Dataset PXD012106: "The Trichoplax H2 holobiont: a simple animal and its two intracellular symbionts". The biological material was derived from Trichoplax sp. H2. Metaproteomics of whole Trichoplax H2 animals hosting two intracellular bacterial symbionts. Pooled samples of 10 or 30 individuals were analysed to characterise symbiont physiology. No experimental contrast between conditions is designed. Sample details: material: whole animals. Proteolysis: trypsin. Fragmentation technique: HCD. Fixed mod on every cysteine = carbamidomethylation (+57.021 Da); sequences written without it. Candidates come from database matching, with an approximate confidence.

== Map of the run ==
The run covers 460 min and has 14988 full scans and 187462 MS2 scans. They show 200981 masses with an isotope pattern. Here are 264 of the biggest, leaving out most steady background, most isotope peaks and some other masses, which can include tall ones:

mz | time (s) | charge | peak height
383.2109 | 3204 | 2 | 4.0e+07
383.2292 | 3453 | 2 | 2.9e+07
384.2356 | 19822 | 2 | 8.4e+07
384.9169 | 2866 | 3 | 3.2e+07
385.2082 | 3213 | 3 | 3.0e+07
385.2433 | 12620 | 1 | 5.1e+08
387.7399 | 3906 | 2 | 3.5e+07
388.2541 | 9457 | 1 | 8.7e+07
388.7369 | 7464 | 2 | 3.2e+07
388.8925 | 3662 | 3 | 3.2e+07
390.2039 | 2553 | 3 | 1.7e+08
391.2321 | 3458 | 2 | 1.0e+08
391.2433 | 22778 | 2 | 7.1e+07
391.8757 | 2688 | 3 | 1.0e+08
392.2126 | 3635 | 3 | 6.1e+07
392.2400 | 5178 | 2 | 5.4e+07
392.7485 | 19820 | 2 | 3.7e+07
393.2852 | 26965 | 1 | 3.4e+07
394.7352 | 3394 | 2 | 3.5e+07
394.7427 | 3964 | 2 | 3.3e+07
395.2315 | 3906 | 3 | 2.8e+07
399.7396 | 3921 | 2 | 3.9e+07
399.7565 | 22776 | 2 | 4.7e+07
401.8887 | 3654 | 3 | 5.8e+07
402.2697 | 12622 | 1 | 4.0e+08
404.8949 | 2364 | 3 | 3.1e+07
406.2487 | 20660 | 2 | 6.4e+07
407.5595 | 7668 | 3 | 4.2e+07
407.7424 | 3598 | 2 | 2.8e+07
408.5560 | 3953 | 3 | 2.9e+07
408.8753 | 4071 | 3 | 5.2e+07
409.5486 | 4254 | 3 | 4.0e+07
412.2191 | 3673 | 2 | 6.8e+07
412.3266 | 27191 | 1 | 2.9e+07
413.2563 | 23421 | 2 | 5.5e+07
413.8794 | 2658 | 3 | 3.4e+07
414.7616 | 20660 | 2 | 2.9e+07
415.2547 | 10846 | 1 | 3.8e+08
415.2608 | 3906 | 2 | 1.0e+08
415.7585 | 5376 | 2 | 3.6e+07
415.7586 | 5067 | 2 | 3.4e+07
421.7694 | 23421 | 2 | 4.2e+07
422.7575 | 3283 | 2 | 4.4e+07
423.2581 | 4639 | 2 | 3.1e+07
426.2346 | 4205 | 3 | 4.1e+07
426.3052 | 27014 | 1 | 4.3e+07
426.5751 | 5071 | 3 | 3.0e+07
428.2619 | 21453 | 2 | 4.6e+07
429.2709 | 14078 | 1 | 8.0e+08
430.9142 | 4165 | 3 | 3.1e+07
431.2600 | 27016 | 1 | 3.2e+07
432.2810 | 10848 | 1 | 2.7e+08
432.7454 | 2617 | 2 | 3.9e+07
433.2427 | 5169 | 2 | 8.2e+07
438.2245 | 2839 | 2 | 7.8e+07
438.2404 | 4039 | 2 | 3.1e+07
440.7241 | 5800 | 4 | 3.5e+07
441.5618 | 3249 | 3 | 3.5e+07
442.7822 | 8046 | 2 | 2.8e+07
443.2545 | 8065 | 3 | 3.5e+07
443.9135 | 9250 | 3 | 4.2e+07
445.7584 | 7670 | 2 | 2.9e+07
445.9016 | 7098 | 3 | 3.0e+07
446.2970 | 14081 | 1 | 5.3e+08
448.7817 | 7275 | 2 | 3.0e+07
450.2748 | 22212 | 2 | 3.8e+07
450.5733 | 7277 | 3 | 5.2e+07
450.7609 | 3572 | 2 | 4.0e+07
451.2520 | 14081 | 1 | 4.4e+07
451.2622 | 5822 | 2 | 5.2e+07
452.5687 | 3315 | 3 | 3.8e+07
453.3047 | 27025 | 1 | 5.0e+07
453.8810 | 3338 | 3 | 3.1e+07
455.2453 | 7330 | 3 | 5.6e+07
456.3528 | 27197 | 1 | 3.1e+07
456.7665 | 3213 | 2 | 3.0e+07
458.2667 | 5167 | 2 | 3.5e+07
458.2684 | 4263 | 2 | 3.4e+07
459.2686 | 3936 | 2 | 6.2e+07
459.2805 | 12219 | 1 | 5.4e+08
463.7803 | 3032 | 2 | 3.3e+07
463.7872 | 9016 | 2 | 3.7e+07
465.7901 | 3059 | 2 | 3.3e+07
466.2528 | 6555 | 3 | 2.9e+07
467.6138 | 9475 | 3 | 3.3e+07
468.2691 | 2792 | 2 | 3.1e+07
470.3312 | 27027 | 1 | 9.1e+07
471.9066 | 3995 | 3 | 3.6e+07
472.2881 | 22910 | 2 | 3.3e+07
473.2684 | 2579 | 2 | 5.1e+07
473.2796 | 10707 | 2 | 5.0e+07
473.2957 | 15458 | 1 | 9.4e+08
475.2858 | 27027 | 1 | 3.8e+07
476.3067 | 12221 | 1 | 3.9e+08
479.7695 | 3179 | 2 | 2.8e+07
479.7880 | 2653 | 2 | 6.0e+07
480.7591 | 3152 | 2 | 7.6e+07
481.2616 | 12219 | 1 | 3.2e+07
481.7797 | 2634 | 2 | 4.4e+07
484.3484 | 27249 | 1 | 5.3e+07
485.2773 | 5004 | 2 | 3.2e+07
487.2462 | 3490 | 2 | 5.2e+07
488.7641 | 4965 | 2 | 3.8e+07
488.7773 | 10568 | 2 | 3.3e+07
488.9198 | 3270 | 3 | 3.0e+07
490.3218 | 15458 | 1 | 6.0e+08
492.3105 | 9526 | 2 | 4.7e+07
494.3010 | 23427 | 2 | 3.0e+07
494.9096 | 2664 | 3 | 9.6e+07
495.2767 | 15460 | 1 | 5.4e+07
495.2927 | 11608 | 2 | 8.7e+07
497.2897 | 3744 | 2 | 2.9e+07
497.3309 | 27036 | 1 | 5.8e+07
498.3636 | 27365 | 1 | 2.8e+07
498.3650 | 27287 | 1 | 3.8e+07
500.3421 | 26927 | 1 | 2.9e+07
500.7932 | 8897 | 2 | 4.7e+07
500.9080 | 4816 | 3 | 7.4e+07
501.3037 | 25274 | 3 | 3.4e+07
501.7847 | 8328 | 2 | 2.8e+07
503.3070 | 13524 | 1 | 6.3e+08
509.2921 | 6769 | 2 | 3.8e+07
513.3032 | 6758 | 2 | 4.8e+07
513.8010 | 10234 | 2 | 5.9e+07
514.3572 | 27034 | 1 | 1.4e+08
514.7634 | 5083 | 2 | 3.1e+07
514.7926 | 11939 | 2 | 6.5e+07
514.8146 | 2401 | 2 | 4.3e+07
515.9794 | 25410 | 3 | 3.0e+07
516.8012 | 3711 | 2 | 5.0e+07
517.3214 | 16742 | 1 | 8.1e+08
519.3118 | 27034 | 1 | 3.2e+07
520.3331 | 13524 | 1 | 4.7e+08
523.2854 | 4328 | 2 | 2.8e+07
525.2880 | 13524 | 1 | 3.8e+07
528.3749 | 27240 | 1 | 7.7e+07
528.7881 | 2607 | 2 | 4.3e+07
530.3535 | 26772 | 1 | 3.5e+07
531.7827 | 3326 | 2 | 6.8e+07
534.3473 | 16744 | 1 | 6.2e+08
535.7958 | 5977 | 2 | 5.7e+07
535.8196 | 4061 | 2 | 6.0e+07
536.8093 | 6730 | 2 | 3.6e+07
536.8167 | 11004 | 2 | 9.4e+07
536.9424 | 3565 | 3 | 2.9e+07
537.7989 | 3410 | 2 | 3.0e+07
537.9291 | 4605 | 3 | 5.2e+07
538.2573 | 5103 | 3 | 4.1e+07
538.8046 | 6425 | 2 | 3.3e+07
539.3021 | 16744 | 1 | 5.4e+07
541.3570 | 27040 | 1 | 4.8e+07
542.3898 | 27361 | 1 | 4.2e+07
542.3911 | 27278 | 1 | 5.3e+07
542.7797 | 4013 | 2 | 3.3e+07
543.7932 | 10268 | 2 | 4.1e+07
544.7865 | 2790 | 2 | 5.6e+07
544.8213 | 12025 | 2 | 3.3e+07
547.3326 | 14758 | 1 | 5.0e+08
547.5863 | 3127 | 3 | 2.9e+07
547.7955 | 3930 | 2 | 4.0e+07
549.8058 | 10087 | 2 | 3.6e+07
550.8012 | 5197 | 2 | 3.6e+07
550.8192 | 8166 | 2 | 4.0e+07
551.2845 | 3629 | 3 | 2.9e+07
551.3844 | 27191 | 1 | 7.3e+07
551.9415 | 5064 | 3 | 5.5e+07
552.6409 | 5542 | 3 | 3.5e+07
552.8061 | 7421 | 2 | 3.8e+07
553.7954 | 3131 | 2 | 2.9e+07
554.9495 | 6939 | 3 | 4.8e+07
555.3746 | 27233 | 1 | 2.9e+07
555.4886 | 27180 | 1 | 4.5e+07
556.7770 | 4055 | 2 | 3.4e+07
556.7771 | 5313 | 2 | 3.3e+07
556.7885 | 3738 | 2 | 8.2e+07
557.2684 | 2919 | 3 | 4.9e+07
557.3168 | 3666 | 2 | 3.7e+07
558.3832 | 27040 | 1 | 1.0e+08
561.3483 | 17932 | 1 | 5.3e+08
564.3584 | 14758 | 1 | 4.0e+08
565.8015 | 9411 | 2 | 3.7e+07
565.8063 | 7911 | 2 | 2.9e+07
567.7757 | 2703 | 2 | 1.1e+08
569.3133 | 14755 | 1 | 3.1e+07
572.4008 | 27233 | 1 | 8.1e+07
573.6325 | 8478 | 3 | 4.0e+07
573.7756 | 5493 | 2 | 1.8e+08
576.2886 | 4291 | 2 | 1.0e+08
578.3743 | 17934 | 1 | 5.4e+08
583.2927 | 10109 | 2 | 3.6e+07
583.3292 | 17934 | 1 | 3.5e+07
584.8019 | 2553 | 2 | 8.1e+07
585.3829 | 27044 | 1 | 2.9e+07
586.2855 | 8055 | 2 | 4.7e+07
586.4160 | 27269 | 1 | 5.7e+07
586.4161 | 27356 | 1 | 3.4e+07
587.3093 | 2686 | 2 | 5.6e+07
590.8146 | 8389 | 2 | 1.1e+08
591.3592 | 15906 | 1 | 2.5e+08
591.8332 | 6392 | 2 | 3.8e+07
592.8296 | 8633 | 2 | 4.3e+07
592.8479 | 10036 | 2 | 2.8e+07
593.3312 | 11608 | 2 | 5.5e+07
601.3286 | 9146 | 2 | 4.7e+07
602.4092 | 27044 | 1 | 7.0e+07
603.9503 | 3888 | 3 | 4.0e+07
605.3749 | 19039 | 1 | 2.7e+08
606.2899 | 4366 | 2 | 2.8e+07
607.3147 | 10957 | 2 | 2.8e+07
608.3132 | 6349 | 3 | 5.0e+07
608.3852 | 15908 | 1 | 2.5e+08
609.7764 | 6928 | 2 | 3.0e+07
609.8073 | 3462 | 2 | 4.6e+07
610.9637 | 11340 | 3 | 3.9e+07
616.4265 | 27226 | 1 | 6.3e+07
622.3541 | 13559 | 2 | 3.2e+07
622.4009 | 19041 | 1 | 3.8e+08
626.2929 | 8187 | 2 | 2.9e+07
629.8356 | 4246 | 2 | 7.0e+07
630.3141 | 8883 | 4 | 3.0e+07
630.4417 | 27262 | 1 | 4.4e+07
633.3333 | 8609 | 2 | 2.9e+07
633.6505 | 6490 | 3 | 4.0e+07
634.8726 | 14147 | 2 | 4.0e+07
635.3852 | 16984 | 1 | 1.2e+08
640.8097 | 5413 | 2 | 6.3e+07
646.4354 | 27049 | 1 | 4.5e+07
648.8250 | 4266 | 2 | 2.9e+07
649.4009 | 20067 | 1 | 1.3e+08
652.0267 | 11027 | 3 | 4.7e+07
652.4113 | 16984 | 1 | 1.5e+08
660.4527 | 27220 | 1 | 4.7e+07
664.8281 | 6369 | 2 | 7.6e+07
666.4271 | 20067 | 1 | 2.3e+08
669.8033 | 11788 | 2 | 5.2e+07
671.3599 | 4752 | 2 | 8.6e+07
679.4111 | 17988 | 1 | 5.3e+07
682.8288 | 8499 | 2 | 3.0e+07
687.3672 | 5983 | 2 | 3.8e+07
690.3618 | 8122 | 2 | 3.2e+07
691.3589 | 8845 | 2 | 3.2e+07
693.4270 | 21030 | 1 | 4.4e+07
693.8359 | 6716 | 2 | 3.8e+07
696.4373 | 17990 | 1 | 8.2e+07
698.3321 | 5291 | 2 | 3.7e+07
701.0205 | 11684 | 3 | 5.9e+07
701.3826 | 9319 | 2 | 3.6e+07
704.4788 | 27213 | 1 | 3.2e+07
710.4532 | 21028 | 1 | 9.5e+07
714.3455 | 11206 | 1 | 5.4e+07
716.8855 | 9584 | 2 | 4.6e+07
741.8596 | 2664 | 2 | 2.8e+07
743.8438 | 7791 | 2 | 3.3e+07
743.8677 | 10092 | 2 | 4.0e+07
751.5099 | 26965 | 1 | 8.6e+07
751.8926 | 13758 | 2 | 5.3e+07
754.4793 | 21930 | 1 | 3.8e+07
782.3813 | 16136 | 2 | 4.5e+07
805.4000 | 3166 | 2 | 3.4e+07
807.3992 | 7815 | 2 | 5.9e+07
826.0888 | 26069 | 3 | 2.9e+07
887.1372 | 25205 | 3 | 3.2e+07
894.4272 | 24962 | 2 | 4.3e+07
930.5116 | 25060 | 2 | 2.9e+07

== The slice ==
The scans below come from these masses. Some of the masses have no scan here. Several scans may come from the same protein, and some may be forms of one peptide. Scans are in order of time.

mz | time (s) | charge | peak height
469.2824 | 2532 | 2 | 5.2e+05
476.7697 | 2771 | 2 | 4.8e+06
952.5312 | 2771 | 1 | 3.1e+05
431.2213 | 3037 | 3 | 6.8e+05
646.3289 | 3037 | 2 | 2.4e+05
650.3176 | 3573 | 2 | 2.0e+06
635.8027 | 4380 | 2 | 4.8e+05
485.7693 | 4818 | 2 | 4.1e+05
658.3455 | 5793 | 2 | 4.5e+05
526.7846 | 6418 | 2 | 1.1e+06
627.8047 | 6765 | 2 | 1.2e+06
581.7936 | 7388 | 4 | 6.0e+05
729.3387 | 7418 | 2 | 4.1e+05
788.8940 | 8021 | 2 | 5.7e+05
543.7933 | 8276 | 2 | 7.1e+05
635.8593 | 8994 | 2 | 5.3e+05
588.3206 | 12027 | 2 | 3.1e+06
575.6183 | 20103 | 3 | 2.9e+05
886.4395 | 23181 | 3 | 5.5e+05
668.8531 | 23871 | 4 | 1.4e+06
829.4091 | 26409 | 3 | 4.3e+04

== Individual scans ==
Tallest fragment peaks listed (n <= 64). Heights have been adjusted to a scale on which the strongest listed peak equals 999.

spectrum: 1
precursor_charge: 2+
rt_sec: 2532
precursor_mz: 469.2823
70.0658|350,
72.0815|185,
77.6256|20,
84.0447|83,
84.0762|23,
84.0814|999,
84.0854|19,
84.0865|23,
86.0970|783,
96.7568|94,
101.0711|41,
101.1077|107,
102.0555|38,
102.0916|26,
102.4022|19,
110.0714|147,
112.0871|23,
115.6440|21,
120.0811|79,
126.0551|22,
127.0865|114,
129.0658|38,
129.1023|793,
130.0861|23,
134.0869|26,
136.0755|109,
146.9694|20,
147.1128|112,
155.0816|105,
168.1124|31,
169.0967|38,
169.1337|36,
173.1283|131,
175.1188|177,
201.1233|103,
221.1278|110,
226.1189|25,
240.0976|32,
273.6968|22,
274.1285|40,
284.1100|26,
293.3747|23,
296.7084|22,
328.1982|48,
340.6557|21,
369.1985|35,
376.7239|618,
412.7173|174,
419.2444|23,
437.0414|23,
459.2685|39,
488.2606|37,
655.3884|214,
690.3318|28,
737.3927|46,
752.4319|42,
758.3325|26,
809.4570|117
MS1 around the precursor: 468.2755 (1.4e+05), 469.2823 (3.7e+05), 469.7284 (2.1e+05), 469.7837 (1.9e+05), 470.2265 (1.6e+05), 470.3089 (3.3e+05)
Labelled peaks:
175.1188  y1+
459.2685  y4+
655.3884  y6+
328.1982  y6++
376.7239  y7++
809.4570  y8+
168.1124  b2-H2O+
169.0967  b2-NH3+
101.1077  a1+
70.0658  imm. P
72.0815  imm. V
84.0447  imm. Q-NH3
84.0814  imm. K-NH3
101.0711  imm. Q
112.0871  imm. R-NH3
Match: KGPPVVGQR
Probability correct: 90%
Not ruled out: none
Protein: ATP synthase mitochondrial F1 complex assembly factor 1 (TRIADDRAFT_57874, B3S1T1, Trichoplax adhaerens)

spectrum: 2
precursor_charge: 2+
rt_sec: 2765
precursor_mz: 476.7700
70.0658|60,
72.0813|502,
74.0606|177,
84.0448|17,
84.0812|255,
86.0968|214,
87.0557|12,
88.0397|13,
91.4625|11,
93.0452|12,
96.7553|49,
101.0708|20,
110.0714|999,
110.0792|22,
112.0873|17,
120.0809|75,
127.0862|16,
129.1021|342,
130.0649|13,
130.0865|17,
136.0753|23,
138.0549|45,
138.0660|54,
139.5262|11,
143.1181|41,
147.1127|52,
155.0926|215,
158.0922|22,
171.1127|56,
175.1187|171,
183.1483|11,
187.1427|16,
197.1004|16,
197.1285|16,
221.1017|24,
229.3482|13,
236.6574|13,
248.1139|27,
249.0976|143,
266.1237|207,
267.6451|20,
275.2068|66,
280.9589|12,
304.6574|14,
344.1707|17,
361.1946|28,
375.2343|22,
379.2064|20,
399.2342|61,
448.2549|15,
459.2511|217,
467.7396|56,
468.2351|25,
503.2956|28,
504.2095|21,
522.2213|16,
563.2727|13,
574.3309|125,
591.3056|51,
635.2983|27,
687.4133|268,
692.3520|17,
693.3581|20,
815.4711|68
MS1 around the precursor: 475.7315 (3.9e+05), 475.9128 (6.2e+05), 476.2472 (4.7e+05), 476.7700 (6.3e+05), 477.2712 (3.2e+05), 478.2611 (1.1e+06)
Labelled peaks:
175.1187  y1+
375.2343  y3+
503.2956  y4+
574.3309  y5+
687.4133  y6+
815.4711  y7+
266.1237  b2+
379.2064  b3+
158.0922  y1-NH3+
399.2342  y7-H2O++
248.1139  b2-H2O+
249.0976  b2-NH3+
361.1946  b3-H2O+
84.0448  imm. Q-NH3
86.0968  imm. L/I
101.0708  imm. Q
110.0714  imm. H
112.0873  imm. R-NH3
Match: HQLAQSLR
Probability correct: 99%
Not ruled out: none
Protein: Proteasome subunit beta (TRIADDRAFT_50465, B3S239, Trichoplax adhaerens)
Looks chimeric with: DDKYIVTGSGDKK (3+, m/z 475.91): y1+ 147.1127, y2+ 275.2068, b4+ 522.2213, y6+ 591.3056, b5+ 635.2983, y7+ 692.3520

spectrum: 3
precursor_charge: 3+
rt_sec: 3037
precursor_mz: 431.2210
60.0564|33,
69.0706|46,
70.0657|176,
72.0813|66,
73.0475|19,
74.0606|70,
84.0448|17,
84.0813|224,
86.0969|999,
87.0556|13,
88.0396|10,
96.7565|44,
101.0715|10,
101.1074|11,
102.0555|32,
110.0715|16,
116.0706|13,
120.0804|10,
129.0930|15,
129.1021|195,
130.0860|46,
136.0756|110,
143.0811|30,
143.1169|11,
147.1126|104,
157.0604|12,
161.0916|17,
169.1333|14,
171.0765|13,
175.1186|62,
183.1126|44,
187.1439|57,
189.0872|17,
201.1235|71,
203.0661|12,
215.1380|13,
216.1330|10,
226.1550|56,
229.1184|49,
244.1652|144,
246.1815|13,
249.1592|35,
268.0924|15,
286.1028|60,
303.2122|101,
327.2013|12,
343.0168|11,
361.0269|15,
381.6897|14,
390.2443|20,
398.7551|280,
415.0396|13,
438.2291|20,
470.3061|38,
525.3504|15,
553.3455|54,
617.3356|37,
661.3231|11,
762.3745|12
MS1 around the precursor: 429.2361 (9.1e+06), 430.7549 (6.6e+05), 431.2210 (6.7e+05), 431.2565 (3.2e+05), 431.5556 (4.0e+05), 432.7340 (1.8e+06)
Labelled peaks:
175.1186  y1+
303.2122  y2+
661.3231  y5+
762.3745  y6+
381.6897  y6++
438.2291  y7++
229.1184  b2+
201.1235  a2+
74.0606  imm. T
84.0448  imm. Q-NH3
84.0813  imm. K-NH3
86.0969  imm. L/I
88.0396  imm. D
101.0715  imm. Q
101.1074  imm. K
Match: IDSTLTDQDKR
Probability correct: 99%
Not ruled out: none
Protein: Uncharacterized protein (TRIADDRAFT_19638, B3RK70, Trichoplax adhaerens)

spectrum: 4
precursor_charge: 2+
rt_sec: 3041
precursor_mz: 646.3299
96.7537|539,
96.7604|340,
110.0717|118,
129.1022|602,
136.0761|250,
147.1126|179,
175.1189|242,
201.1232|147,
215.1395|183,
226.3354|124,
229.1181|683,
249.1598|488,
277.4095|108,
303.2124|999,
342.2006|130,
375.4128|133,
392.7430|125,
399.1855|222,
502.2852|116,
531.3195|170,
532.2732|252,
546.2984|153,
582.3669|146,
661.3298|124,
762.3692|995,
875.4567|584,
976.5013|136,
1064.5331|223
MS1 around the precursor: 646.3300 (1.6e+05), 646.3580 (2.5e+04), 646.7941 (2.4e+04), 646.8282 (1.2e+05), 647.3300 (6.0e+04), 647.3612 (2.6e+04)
The same neutral mass as scan 3, at another charge and at about the same time. Recurring here: scan 3's b2+, y1+, y2+, y5+ and y6+.
Labelled peaks:
175.1189  y1+
303.2124  y2+
546.2984  y4+
661.3298  y5+
762.3692  y6+
875.4567  y7+
976.5013  y8+
532.2732  y9++
229.1181  b2+
399.1855  b4-H2O+
201.1232  a2+
215.1395  TL internal
Match: IDSTLTDQDKR
Probability correct: 99%
Not ruled out: none
Protein: Uncharacterized protein (TRIADDRAFT_19638, B3RK70, Trichoplax adhaerens)

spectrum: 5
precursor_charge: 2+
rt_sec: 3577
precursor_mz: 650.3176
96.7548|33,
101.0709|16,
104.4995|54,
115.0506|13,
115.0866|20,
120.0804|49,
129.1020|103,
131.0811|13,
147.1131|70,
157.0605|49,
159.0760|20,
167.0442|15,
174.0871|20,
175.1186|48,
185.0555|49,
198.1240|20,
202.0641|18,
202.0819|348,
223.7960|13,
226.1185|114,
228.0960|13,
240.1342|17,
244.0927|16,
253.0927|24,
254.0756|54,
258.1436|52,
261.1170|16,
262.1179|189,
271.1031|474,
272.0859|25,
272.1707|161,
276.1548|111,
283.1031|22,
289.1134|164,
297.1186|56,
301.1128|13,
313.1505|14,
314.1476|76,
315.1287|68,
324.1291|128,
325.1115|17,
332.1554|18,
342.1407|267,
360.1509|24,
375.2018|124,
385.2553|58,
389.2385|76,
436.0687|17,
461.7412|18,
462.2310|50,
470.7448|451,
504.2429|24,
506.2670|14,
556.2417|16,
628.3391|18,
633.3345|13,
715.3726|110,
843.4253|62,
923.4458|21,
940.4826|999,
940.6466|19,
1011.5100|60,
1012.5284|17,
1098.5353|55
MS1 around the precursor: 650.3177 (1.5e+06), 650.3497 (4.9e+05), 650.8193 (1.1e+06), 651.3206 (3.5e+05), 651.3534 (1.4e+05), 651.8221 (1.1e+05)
Labelled peaks:
147.1131  y1+
940.4826  y8+
470.7448  y8++
1011.5100  y9+
506.2670  y9++
1098.5353  y10+
202.0819  b2+
289.1134  b3+
360.1509  b4+
129.1020  y1-H2O+
923.4458  y8-NH3+
461.7412  y8-H2O++
462.2310  y8-NH3++
185.0555  b2-NH3+
271.1031  b3-H2O+
272.0859  b3-NH3+
342.1407  b4-H2O+
174.0871  a2+
261.1170  a3+
332.1554  a4+
131.0811  SA-CO internal
159.0760  SA internal
Match: SNSAIVMTAYDK
Probability correct: 90%
Not ruled out: none
Protein: Uncharacterized protein (TRIADDRAFT_57548, B3RZR3, Trichoplax adhaerens)

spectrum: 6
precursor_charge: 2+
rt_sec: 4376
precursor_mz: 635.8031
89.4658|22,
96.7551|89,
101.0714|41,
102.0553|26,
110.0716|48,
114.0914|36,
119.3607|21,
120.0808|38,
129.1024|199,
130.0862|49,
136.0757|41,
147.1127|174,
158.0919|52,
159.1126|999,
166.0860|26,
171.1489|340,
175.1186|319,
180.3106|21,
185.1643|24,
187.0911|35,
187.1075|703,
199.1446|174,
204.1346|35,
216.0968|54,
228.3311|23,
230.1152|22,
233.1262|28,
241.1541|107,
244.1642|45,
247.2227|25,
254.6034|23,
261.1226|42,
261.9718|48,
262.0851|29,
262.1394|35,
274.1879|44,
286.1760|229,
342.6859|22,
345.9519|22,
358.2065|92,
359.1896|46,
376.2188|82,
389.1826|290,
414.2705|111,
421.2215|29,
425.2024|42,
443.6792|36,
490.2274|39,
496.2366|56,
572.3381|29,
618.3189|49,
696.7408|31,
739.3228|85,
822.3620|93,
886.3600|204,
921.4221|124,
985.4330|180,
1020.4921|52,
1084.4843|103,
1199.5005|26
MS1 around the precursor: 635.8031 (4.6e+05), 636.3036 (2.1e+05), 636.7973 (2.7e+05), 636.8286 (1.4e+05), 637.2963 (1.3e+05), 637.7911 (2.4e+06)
Labelled peaks:
147.1127  y1+
262.1394  y2+
425.2024  y3+
496.2366  y4+
739.3228  y6+
886.3600  y7+
443.6792  y7++
985.4330  y8+
187.1075  b2+
286.1760  b3+
129.1024  y1-H2O+
130.0862  y1-NH3+
822.3620  y7-CH4SO+
1020.4921  y9-CH4SO+
159.1126  a2+
171.1489  VV-CO internal
199.1446  VV internal
262.0851  M[Oxidation]N internal
102.0553  imm. E
136.0757  imm. Y
Match: SVVVM[Oxidation]NEAYDK
Probability correct: 99%
Not ruled out: none
Protein: Proteasome subunit beta (TRIADDRAFT_50465, B3S239, Trichoplax adhaerens)

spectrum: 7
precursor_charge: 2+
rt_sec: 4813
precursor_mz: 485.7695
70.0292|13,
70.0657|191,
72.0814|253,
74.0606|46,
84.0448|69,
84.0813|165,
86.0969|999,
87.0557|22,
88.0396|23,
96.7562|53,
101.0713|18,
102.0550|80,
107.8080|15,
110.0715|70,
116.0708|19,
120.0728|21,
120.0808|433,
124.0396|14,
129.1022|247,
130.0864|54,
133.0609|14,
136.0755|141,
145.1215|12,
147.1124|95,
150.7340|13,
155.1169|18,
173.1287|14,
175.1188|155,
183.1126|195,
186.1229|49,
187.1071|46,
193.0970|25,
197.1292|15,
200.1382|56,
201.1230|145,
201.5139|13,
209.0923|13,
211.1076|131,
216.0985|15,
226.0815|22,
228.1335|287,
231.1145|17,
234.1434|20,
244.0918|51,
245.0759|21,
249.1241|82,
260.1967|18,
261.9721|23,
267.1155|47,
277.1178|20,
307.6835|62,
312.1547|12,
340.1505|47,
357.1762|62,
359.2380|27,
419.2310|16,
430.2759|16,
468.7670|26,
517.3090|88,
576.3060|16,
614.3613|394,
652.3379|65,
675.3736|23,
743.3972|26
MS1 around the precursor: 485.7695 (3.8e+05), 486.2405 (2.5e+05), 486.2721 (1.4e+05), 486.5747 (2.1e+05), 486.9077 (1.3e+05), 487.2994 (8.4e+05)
Labelled peaks:
175.1188  y1+
359.2380  y3+
430.2759  y4+
517.3090  y5+
614.3613  y6+
307.6835  y6++
743.3972  y7+
228.1335  b2+
357.1762  b3+
211.1076  b2-NH3+
340.1505  b3-NH3+
200.1382  a2+
216.0985  NE-CO internal
226.0815  NE-H2O internal
244.0918  NE internal
70.0657  imm. P
84.0448  imm. E-H2O
86.0969  imm. L/I
87.0557  imm. N
102.0550  imm. E
Match: LNEPSAALR
Probability correct: 99%
Not ruled out: none
Protein: Armadillo segment polarity protein (TRIADDRAFT_22780, B3RR98, Trichoplax adhaerens)

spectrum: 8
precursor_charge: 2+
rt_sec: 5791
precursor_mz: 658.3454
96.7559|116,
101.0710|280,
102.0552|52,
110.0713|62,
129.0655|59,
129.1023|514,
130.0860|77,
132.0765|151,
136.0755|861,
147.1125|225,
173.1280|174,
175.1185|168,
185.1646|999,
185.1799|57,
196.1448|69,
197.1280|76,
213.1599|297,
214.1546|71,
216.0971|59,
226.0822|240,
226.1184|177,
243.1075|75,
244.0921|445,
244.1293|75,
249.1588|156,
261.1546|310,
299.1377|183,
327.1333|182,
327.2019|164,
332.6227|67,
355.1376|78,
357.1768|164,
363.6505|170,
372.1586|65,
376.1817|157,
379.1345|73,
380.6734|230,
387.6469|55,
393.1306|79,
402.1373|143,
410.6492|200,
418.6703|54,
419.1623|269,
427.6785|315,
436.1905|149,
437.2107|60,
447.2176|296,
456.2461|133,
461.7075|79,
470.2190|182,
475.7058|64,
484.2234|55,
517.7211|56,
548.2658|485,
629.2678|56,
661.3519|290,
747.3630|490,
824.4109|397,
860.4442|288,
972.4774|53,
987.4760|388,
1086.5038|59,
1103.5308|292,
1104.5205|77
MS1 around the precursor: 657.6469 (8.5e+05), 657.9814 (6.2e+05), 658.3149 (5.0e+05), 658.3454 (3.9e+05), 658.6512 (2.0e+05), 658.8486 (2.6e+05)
Labelled peaks:
147.1125  y1+
376.1817  y3+
747.3630  y7+
860.4442  y8+
1103.5308  y10+
213.1599  b2+
327.2019  b3+
456.2461  b4+
129.1023  y1-H2O+
130.0860  y1-NH3+
244.1293  y2-H2O+
1086.5038  y10-NH3+
824.4109  b8-NH3+
185.1646  a2+
357.1768  INE internal
102.0552  imm. E
Match: VINELGNTVNDK
Probability correct: 98%
Not ruled out: none
Protein: MMS19 nucleotide excision repair protein (TRIADDRAFT_58598, B3S351, Trichoplax adhaerens)

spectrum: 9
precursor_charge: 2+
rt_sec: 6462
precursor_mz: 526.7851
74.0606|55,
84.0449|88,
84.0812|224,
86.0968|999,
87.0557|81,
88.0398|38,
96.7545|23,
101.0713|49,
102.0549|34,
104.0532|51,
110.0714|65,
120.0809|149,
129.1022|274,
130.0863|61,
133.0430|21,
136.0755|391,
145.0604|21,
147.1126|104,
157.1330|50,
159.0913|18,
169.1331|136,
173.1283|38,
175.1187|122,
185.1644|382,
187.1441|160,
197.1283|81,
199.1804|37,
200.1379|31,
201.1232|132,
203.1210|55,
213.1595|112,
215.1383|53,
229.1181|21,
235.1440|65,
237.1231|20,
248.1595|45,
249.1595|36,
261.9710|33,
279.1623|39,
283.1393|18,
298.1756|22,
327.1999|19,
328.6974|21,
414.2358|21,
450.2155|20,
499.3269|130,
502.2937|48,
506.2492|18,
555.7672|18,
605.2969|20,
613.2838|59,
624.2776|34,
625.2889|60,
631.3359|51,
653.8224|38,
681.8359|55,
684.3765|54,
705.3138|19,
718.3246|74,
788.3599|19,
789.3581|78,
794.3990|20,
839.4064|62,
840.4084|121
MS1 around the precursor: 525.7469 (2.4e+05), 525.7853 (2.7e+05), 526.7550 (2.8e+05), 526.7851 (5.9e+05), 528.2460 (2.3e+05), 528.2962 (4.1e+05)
Labelled peaks:
147.1126  y1+
450.2155  y4+
613.2838  y5+
840.4084  y7+
213.1595  b2+
327.1999  b3+
129.1022  y1-H2O+
130.0863  y1-NH3+
185.1644  a2+
74.0606  imm. T
84.0812  imm. K-NH3
86.0968  imm. L/I
87.0557  imm. N
88.0398  imm. D
136.0755  imm. Y
Match: LVNLYSTDK
Probability correct: 99%
Not ruled out: none
Protein: MMS19 nucleotide excision repair protein (TRIADDRAFT_58598, B3S351, Trichoplax adhaerens)

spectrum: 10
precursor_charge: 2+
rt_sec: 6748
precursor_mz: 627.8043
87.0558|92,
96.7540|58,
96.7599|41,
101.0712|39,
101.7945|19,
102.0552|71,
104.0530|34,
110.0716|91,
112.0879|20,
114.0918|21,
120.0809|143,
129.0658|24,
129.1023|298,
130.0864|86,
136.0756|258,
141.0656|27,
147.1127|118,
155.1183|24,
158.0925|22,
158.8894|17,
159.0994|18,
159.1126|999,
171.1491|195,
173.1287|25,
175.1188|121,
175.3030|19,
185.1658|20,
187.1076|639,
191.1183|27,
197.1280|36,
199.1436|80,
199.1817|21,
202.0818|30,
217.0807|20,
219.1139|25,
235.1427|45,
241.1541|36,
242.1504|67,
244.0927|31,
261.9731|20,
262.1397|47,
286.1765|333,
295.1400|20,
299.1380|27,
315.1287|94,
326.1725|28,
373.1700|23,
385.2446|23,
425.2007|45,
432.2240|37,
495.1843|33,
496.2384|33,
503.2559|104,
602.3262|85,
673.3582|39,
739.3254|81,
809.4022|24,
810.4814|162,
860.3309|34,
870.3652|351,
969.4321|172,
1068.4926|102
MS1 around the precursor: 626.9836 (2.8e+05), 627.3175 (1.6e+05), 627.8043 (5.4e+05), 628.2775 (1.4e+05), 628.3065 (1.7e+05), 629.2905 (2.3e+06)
Relative to scan 6, this peptide measures about 16.00 Da lighter. Shared peaks include scan 6's b2+, b3+, y1+, y2+, y3+, y4+ and y6+. Shifted by that mass: scan 6's y7+ to 870.3652, y8+ to 969.4321.
Labelled peaks:
147.1127  y1+
262.1397  y2+
425.2007  y3+
496.2384  y4+
739.3254  y6+
870.3652  y7+
969.4321  y8+
1068.4926  y9+
187.1076  b2+
286.1765  b3+
385.2446  b4+
129.1023  y1-H2O+
130.0864  y1-NH3+
159.1126  a2+
171.1491  VV-CO internal
199.1436  VV internal
244.0927  NE internal
315.1287  NEA internal
87.0558  imm. N
102.0552  imm. E
104.0530  imm. M
136.0756  imm. Y
Match: SVVVMNEAYDK
Probability correct: 99%
Not ruled out: none
Protein: Proteasome subunit beta (TRIADDRAFT_50465, B3S239, Trichoplax adhaerens)

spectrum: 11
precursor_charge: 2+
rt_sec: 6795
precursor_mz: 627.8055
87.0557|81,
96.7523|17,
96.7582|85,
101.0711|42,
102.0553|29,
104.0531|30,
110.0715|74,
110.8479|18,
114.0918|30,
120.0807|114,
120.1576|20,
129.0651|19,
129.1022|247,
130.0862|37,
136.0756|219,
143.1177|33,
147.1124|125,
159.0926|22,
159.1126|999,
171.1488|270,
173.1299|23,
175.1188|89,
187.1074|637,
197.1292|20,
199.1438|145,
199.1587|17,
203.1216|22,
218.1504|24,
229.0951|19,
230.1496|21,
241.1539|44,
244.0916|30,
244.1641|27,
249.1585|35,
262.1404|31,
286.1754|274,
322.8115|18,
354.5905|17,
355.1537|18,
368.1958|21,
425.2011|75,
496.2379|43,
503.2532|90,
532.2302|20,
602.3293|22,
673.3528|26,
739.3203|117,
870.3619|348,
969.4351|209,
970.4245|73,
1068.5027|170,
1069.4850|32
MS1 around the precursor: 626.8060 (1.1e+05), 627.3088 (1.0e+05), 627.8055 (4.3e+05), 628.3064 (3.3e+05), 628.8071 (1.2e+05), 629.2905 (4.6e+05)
The same precursor as scan 10. The peaks in common include scan 10's y1+, y2+, y3+, y4+, y6+, y7+, y8+ and y9+.
Labelled peaks:
147.1124  y1+
262.1404  y2+
425.2011  y3+
496.2379  y4+
739.3203  y6+
870.3619  y7+
969.4351  y8+
1068.5027  y9+
187.1074  b2+
286.1754  b3+
129.1022  y1-H2O+
130.0862  y1-NH3+
159.1126  a2+
171.1488  VV-CO internal
199.1438  VV internal
244.0916  NE internal
87.0557  imm. N
102.0553  imm. E
104.0531  imm. M
136.0756  imm. Y
Match: SVVVMNEAYDK
Probability correct: 99%
Not ruled out: none
Protein: Proteasome subunit beta (TRIADDRAFT_50465, B3S239, Trichoplax adhaerens)

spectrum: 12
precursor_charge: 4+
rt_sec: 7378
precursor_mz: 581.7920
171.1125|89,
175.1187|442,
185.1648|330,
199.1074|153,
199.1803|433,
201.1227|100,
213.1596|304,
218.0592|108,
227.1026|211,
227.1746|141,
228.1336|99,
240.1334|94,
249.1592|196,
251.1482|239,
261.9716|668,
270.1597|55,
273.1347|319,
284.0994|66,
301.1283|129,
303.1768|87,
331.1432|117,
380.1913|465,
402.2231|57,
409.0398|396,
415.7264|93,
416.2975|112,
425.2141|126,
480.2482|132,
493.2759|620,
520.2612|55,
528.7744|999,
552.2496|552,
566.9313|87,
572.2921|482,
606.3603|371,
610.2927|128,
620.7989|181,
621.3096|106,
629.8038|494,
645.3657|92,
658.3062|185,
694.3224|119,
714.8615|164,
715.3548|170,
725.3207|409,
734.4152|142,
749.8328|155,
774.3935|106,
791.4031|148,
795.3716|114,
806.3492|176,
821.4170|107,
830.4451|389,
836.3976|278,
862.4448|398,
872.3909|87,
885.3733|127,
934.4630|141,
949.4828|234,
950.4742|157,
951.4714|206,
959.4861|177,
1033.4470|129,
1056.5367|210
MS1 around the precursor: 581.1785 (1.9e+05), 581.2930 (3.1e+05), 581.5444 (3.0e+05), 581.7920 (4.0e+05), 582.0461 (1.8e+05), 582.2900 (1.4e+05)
Labelled peaks:
175.1187  y1+
416.2975  y3+
645.3657  y5+
830.4451  y7+
415.7264  y7++
959.4861  y8+
480.2482  y8++
1056.5367  y9+
528.7744  y9++
572.2921  y10++
629.8038  y11++
714.8615  y13++
251.1482  b2+
380.1913  b3+
493.2759  b4+
606.3603  b5+
734.4152  b6+
951.4714  b8+
520.2612  y9-NH3++
620.7989  y11-H2O++
171.1125  GI internal
199.1074  PE-CO internal
199.1803  II-CO internal
218.0592  CG internal
227.1026  PE internal
227.1746  II internal
331.1432  CGI internal
Match: IHEIIQCGIDSPEGQNDLKR isolated at M+2
Probability correct: 99%
Not ruled out: none
Protein: Branchpoint-bridging protein (TRIADDRAFT_8175, B3SA18, Trichoplax adhaerens)

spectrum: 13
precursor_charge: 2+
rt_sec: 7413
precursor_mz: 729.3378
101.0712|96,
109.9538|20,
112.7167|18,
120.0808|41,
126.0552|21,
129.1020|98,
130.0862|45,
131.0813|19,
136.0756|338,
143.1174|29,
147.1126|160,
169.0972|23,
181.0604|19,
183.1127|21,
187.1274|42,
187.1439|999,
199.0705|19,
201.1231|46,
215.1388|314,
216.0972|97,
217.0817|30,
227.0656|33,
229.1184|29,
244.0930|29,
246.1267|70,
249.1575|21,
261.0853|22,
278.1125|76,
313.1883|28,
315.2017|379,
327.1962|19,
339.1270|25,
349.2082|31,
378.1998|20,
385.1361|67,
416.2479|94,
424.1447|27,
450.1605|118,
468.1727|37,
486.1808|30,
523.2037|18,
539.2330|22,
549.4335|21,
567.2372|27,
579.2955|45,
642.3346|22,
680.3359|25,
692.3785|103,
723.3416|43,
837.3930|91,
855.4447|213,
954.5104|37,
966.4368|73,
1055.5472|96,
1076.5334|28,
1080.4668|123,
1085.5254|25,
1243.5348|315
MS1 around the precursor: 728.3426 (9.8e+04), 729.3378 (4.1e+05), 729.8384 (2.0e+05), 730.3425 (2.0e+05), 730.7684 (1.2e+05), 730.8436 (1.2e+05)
Labelled peaks:
147.1126  y1+
315.2017  y3+
416.2479  y4+
723.3416  y6+
837.3930  y7+
966.4368  y8+
1080.4668  y9+
1243.5348  y10+
215.1388  b2+
378.1998  b3+
129.1020  y1-H2O+
130.0862  y1-NH3+
201.1231  y2-NH3+
187.1439  a2+
169.0972  PA internal
216.0972  NE-CO internal
244.0930  NE internal
278.1125  YN internal
120.0808  imm. F
136.0756  imm. Y
Match: TIYNENCFTPAK
Probability correct: 99%
Not ruled out: none
Protein: Uncharacterized protein (TRIADDRAFT_19638, B3RK70, Trichoplax adhaerens)

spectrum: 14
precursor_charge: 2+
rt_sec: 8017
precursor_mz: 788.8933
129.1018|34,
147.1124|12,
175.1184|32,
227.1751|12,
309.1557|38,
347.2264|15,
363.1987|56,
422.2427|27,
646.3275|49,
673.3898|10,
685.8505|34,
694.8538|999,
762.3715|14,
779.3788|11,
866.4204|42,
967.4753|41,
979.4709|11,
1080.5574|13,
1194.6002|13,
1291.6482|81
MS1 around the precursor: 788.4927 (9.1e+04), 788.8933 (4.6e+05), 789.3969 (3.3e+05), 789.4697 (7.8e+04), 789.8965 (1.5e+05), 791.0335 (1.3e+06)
Labelled peaks:
175.1184  y1+
363.1987  y3+
866.4204  y8+
967.4753  y9+
1080.5574  y10+
1194.6002  y11+
1291.6482  y12+
646.3275  y12++
694.8538  y13++
762.3715  y7-NH3+
685.8505  y13-H2O++
309.1557  PPN internal
422.2427  PPNL internal
Match: TSPPNLTSTSLDTSR
Probability correct: 99%
Not ruled out: none
Protein: WD repeat-containing protein 7 (TRIADDRAFT_37484, B3RU70, Trichoplax adhaerens)

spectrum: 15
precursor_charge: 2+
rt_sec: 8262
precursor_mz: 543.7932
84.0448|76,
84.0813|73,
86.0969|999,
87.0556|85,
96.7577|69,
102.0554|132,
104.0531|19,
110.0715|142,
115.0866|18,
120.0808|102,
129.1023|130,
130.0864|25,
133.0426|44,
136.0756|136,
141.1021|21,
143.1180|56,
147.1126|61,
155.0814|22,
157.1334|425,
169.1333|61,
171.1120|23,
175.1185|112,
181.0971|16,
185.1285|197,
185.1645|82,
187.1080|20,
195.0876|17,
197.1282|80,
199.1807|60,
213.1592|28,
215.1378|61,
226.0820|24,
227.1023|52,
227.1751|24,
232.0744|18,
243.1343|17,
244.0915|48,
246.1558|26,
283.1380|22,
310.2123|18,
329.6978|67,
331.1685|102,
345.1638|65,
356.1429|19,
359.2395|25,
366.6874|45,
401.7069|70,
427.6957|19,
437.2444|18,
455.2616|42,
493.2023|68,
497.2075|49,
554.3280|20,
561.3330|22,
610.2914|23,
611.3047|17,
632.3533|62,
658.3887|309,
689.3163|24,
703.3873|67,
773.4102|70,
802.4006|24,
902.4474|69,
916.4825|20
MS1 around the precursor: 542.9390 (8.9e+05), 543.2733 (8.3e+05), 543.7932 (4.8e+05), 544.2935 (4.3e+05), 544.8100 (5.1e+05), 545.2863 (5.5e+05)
Labelled peaks:
175.1185  y1+
561.3330  y5+
658.3887  y6+
329.6978  y6++
773.4102  y7+
902.4474  y8+
185.1285  b2+
157.1334  a2+
185.1645  IV-CO internal
213.1592  IV internal
215.1378  LE-CO internal
243.1343  LE internal
84.0448  imm. E-H2O
86.0969  imm. L/I
102.0554  imm. E
Match: ALEDPSSIVR
Probability correct: 98%
Not ruled out: none
Protein: MMS19 nucleotide excision repair protein (TRIADDRAFT_58598, B3S351, Trichoplax adhaerens)
Looks chimeric with: HGSTNINEAACLLAR (3+, m/z 542.94): b2+ 195.0876, y2+ 246.1558, y3+ 359.2395, b5+ 497.2075, b6+ 610.2914, y5+ 632.3533, y6+ 703.3873

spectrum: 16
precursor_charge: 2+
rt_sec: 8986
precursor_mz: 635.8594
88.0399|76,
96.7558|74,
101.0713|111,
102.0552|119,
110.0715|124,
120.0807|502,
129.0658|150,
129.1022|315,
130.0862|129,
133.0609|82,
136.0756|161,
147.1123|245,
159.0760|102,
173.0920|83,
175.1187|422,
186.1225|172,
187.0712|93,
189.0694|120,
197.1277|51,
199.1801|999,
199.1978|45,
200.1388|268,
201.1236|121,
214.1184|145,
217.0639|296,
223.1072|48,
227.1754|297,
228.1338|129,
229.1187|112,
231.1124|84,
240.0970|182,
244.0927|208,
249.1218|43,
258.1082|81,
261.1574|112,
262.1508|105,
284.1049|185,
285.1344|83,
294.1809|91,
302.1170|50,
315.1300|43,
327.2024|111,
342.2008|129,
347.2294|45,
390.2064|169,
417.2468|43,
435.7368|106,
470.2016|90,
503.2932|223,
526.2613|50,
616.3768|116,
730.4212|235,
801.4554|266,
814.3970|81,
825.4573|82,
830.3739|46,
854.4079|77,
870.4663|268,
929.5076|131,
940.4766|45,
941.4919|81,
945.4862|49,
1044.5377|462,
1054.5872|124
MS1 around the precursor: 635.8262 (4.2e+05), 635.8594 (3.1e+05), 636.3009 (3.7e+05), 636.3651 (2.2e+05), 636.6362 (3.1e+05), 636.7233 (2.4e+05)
Labelled peaks:
175.1187  y1+
262.1508  y2+
390.2064  y3+
503.2932  y4+
616.3768  y5+
730.4212  y6+
801.4554  y7+
929.5076  y8+
1044.5377  y9+
227.1754  b2+
342.2008  b3+
199.1801  a2+
315.1300  DQA internal
88.0399  imm. D
101.0713  imm. Q
Match: LIDQANLIQSR
Probability correct: 99%
Not ruled out: none
Protein: Dynein regulatory complex subunit 7 (TRIADDRAFT_57170, B3S0U2, Trichoplax adhaerens)

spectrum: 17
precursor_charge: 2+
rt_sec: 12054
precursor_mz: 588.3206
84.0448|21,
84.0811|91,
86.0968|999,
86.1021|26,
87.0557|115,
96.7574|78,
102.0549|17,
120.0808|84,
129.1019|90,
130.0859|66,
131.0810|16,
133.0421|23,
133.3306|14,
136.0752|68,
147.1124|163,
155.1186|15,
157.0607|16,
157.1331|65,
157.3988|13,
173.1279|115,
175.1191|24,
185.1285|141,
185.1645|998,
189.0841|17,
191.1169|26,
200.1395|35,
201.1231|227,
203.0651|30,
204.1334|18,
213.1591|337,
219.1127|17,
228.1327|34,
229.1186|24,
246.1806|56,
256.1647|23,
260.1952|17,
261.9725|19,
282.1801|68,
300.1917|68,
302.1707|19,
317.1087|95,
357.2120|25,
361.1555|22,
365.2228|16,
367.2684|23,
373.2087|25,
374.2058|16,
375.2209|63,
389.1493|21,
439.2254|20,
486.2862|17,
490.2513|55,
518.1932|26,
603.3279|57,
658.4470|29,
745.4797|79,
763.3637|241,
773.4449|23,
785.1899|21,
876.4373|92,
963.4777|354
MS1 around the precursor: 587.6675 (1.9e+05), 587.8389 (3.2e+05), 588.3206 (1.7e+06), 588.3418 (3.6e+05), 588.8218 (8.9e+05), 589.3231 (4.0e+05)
Labelled peaks:
147.1124  y1+
246.1806  y2+
375.2209  y3+
490.2513  y4+
603.3279  y5+
302.1707  y5++
763.3637  y6+
963.4777  y8+
213.1591  b2+
300.1917  b3+
129.1019  y1-H2O+
130.0859  y1-NH3+
357.2120  y3-H2O+
282.1801  b3-H2O+
185.1645  a2+
173.1279  LS-CO internal
201.1231  LS internal
229.1186  LD internal
361.1555  SLC internal
389.1493  CLD internal
518.1932  CLDE internal
84.0448  imm. E-H2O
84.0811  imm. K-NH3
86.0968  imm. L/I
102.0549  imm. E
133.0421  imm. C(cam)
Match: VLSLCLDEVK
Probability correct: 99%
Not ruled out: none
Protein: Proteasome subunit beta (TRIADDRAFT_50465, B3S239, Trichoplax adhaerens)

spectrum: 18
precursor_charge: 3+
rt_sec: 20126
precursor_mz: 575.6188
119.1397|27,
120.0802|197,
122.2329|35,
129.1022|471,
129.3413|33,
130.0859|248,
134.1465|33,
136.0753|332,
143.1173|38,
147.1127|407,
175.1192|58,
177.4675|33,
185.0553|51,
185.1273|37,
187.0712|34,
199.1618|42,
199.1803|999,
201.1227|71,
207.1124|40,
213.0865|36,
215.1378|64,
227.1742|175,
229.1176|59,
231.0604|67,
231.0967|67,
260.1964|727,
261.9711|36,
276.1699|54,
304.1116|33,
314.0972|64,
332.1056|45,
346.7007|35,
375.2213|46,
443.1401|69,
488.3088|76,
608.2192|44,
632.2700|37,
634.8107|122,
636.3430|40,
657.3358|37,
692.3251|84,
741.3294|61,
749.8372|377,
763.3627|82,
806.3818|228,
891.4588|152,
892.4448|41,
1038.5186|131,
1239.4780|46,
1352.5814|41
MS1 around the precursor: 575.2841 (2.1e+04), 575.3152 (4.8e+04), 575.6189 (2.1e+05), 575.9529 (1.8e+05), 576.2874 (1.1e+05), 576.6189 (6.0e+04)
Labelled peaks: none
Match: unknown

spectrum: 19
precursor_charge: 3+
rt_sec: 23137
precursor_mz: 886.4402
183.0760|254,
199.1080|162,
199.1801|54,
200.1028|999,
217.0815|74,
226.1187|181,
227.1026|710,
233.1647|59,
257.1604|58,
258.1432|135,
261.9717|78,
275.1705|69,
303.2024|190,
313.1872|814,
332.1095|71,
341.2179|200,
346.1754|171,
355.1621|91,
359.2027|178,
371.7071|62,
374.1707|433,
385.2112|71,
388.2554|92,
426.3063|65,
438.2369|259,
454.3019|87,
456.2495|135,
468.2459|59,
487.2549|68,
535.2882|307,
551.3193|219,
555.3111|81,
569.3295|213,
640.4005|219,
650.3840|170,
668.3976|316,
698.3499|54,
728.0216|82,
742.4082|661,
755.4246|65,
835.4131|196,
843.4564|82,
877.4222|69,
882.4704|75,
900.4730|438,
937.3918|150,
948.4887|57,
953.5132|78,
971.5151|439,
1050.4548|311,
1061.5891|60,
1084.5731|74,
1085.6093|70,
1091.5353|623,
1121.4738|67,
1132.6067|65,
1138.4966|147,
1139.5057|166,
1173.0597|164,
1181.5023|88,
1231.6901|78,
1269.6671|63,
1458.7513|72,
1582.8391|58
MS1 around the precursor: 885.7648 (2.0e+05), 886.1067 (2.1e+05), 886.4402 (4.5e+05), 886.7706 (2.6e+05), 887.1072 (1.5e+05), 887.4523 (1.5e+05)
Labelled peaks:
303.2024  y3+
835.4131  y9+
948.4887  y10+
1061.5891  y11+
1132.6067  y12+
1269.6671  y13+
1582.8391  y16+
1091.5353  y22++
1173.0597  y23++
200.1028  b2+
313.1872  b3+
183.0760  b2-NH3+
Match: AQLYPNSGEDEALHALITGSTADGVK
Probability correct: 90%
Not ruled out: none
Protein: Branchpoint-bridging protein (TRIADDRAFT_8175, B3SA18, Trichoplax adhaerens)

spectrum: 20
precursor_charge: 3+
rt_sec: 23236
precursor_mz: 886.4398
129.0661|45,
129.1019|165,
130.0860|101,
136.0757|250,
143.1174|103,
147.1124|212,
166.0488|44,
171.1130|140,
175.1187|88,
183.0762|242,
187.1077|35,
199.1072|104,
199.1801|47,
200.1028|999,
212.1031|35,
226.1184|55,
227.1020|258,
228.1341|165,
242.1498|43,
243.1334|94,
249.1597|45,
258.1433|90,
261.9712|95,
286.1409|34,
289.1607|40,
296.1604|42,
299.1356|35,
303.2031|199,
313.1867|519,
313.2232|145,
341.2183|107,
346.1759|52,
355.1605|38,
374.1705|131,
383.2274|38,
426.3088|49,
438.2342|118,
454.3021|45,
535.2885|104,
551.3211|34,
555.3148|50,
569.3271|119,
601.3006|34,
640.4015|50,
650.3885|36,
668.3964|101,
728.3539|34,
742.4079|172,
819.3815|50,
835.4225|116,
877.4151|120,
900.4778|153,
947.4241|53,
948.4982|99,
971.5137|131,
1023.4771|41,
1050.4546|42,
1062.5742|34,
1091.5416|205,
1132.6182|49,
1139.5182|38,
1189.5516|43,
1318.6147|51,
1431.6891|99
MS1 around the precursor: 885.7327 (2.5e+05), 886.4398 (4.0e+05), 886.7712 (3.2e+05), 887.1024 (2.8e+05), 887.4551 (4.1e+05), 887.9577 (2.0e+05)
The same precursor as scan 19, but 2 min later. The peaks in common include that scan's b2+, b3+, y3+, y9+, y10+, y12+ and y22++.
Labelled peaks:
147.1124  y1+
303.2031  y3+
835.4225  y9+
948.4982  y10+
1132.6182  y12+
1091.5416  y22++
200.1028  b2+
313.1867  b3+
129.1019  y1-H2O+
130.0860  y1-NH3+
183.0762  b2-NH3+
296.1604  b3-NH3+
212.1031  PN internal
242.1498  QL internal
299.1356  PNS internal
136.0757  imm. Y
Match: AQLYPNSGEDEALHALITGSTADGVK
Probability correct: 90%
Not ruled out: none
Protein: Branchpoint-bridging protein (TRIADDRAFT_8175, B3SA18, Trichoplax adhaerens)

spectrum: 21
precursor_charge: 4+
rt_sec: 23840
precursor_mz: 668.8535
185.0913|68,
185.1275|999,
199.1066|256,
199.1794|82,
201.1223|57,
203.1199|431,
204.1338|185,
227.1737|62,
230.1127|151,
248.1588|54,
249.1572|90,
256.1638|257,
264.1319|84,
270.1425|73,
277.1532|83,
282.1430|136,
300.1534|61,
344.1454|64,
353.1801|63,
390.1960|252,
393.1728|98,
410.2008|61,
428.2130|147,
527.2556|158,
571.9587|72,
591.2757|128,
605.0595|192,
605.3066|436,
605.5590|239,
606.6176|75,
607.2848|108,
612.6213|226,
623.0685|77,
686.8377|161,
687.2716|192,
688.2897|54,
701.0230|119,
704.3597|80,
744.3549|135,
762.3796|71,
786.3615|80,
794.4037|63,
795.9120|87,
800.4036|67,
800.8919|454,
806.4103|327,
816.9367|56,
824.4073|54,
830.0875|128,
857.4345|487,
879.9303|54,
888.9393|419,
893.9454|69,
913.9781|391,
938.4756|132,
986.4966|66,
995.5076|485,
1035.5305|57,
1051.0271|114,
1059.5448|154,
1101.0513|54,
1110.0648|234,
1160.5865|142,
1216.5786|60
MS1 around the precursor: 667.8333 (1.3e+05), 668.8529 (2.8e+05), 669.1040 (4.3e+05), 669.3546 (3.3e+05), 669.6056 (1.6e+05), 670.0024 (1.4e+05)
Labelled peaks: none
Match: none found

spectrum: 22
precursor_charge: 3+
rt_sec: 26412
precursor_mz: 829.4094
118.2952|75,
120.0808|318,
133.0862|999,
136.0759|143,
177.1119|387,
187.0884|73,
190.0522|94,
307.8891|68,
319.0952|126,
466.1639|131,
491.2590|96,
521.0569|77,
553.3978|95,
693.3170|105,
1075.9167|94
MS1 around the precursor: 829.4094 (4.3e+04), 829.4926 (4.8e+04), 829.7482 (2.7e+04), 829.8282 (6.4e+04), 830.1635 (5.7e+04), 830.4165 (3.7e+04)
Labelled peaks:
491.2590  y5+
693.3170  y7+
190.0522  b1+
319.0952  b2+
466.1639  b3+
120.0808  imm. F
Match: [Acetyl]-M[Oxidation]EFLIGLTGEDFVLVASDSTAGR
Probability correct: 60%
Not ruled out: something unlisted - 40%
Protein: Proteasome subunit beta (TRIADDRAFT_50465, B3S239, Trichoplax adhaerens), if the peptide is right

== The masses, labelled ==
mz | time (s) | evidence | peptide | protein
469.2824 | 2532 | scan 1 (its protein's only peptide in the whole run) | KGPPVVGQR | ATP synthase mitochondrial F1 complex assembly factor 1 (B3S1T1) (rests on one peptide)
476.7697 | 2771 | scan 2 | HQLAQSLR | Proteasome subunit beta (B3S239)
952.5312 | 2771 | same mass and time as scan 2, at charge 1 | HQLAQSLR | Proteasome subunit beta (B3S239)
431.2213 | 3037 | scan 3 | IDSTLTDQDKR | Uncharacterized protein (B3RK70)
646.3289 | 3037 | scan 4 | IDSTLTDQDKR | Uncharacterized protein (B3RK70)
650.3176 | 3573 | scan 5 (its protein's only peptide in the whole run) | SNSAIVMTAYDK | Uncharacterized protein (B3RZR3) (rests on one peptide)
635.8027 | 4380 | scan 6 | SVVVM[Oxidation]NEAYDK | Proteasome subunit beta (B3S239)
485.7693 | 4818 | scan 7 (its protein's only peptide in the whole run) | LNEPSAALR | Armadillo segment polarity protein (B3RR98) (rests on one peptide)
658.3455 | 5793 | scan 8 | VINELGNTVNDK | MMS19 nucleotide excision repair protein (B3S351)
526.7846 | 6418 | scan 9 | LVNLYSTDK | MMS19 nucleotide excision repair protein (B3S351)
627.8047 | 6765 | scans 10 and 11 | SVVVMNEAYDK | Proteasome subunit beta (B3S239)
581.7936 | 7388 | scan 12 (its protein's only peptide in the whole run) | IHEIIQCGIDSPEGQNDLKR isolated at M+2 | Branchpoint-bridging protein (B3SA18) (rests on one peptide)
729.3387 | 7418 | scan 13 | TIYNENCFTPAK | Uncharacterized protein (B3RK70)
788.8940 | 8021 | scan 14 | TSPPNLTSTSLDTSR | WD repeat-containing protein 7 (B3RU70)
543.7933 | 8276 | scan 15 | ALEDPSSIVR | MMS19 nucleotide excision repair protein (B3S351)
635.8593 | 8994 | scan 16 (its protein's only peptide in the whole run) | LIDQANLIQSR | Dynein regulatory complex subunit 7 (B3S0U2) (rests on one peptide)
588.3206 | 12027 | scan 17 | VLSLCLDEVK | Proteasome subunit beta (B3S239)
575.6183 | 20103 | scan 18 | unassigned | -
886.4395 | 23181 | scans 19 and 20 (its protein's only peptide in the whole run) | AQLYPNSGEDEALHALITGSTADGVK | Branchpoint-bridging protein (B3SA18) (rests on one peptide)
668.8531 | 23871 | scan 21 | unassigned | -
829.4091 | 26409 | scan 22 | [Acetyl]-M[Oxidation]EFLIGLTGEDFVLVASDSTAGR (uncertain) | Proteasome subunit beta (B3S239), if the peptide is right

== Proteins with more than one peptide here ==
- Scans 2, 6, 10, 11 and 17: 3 peptides of Proteasome subunit beta (TRIADDRAFT_50465, B3S239, Trichoplax adhaerens). These scans cover residues 24-34, 86-93 and 159-168 of its 199 residues. Scan 22 may belong here too.
- Scans 3, 4 and 13: 2 peptides of Uncharacterized protein (TRIADDRAFT_19638, B3RK70, Trichoplax adhaerens). These scans cover residues 112-122 and 174-185 of its 436 residues.
- Scans 8, 9 and 15: 3 peptides of MMS19 nucleotide excision repair protein (TRIADDRAFT_58598, B3S351, Trichoplax adhaerens). These scans cover residues 367-375, 461-470 and 933-944 of its 958 residues.
- Scans 12, 19 and 20: 2 peptides of Branchpoint-bridging protein (TRIADDRAFT_8175, B3SA18, Trichoplax adhaerens). These scans cover residues 56-81 and 87-106 of its 123 residues.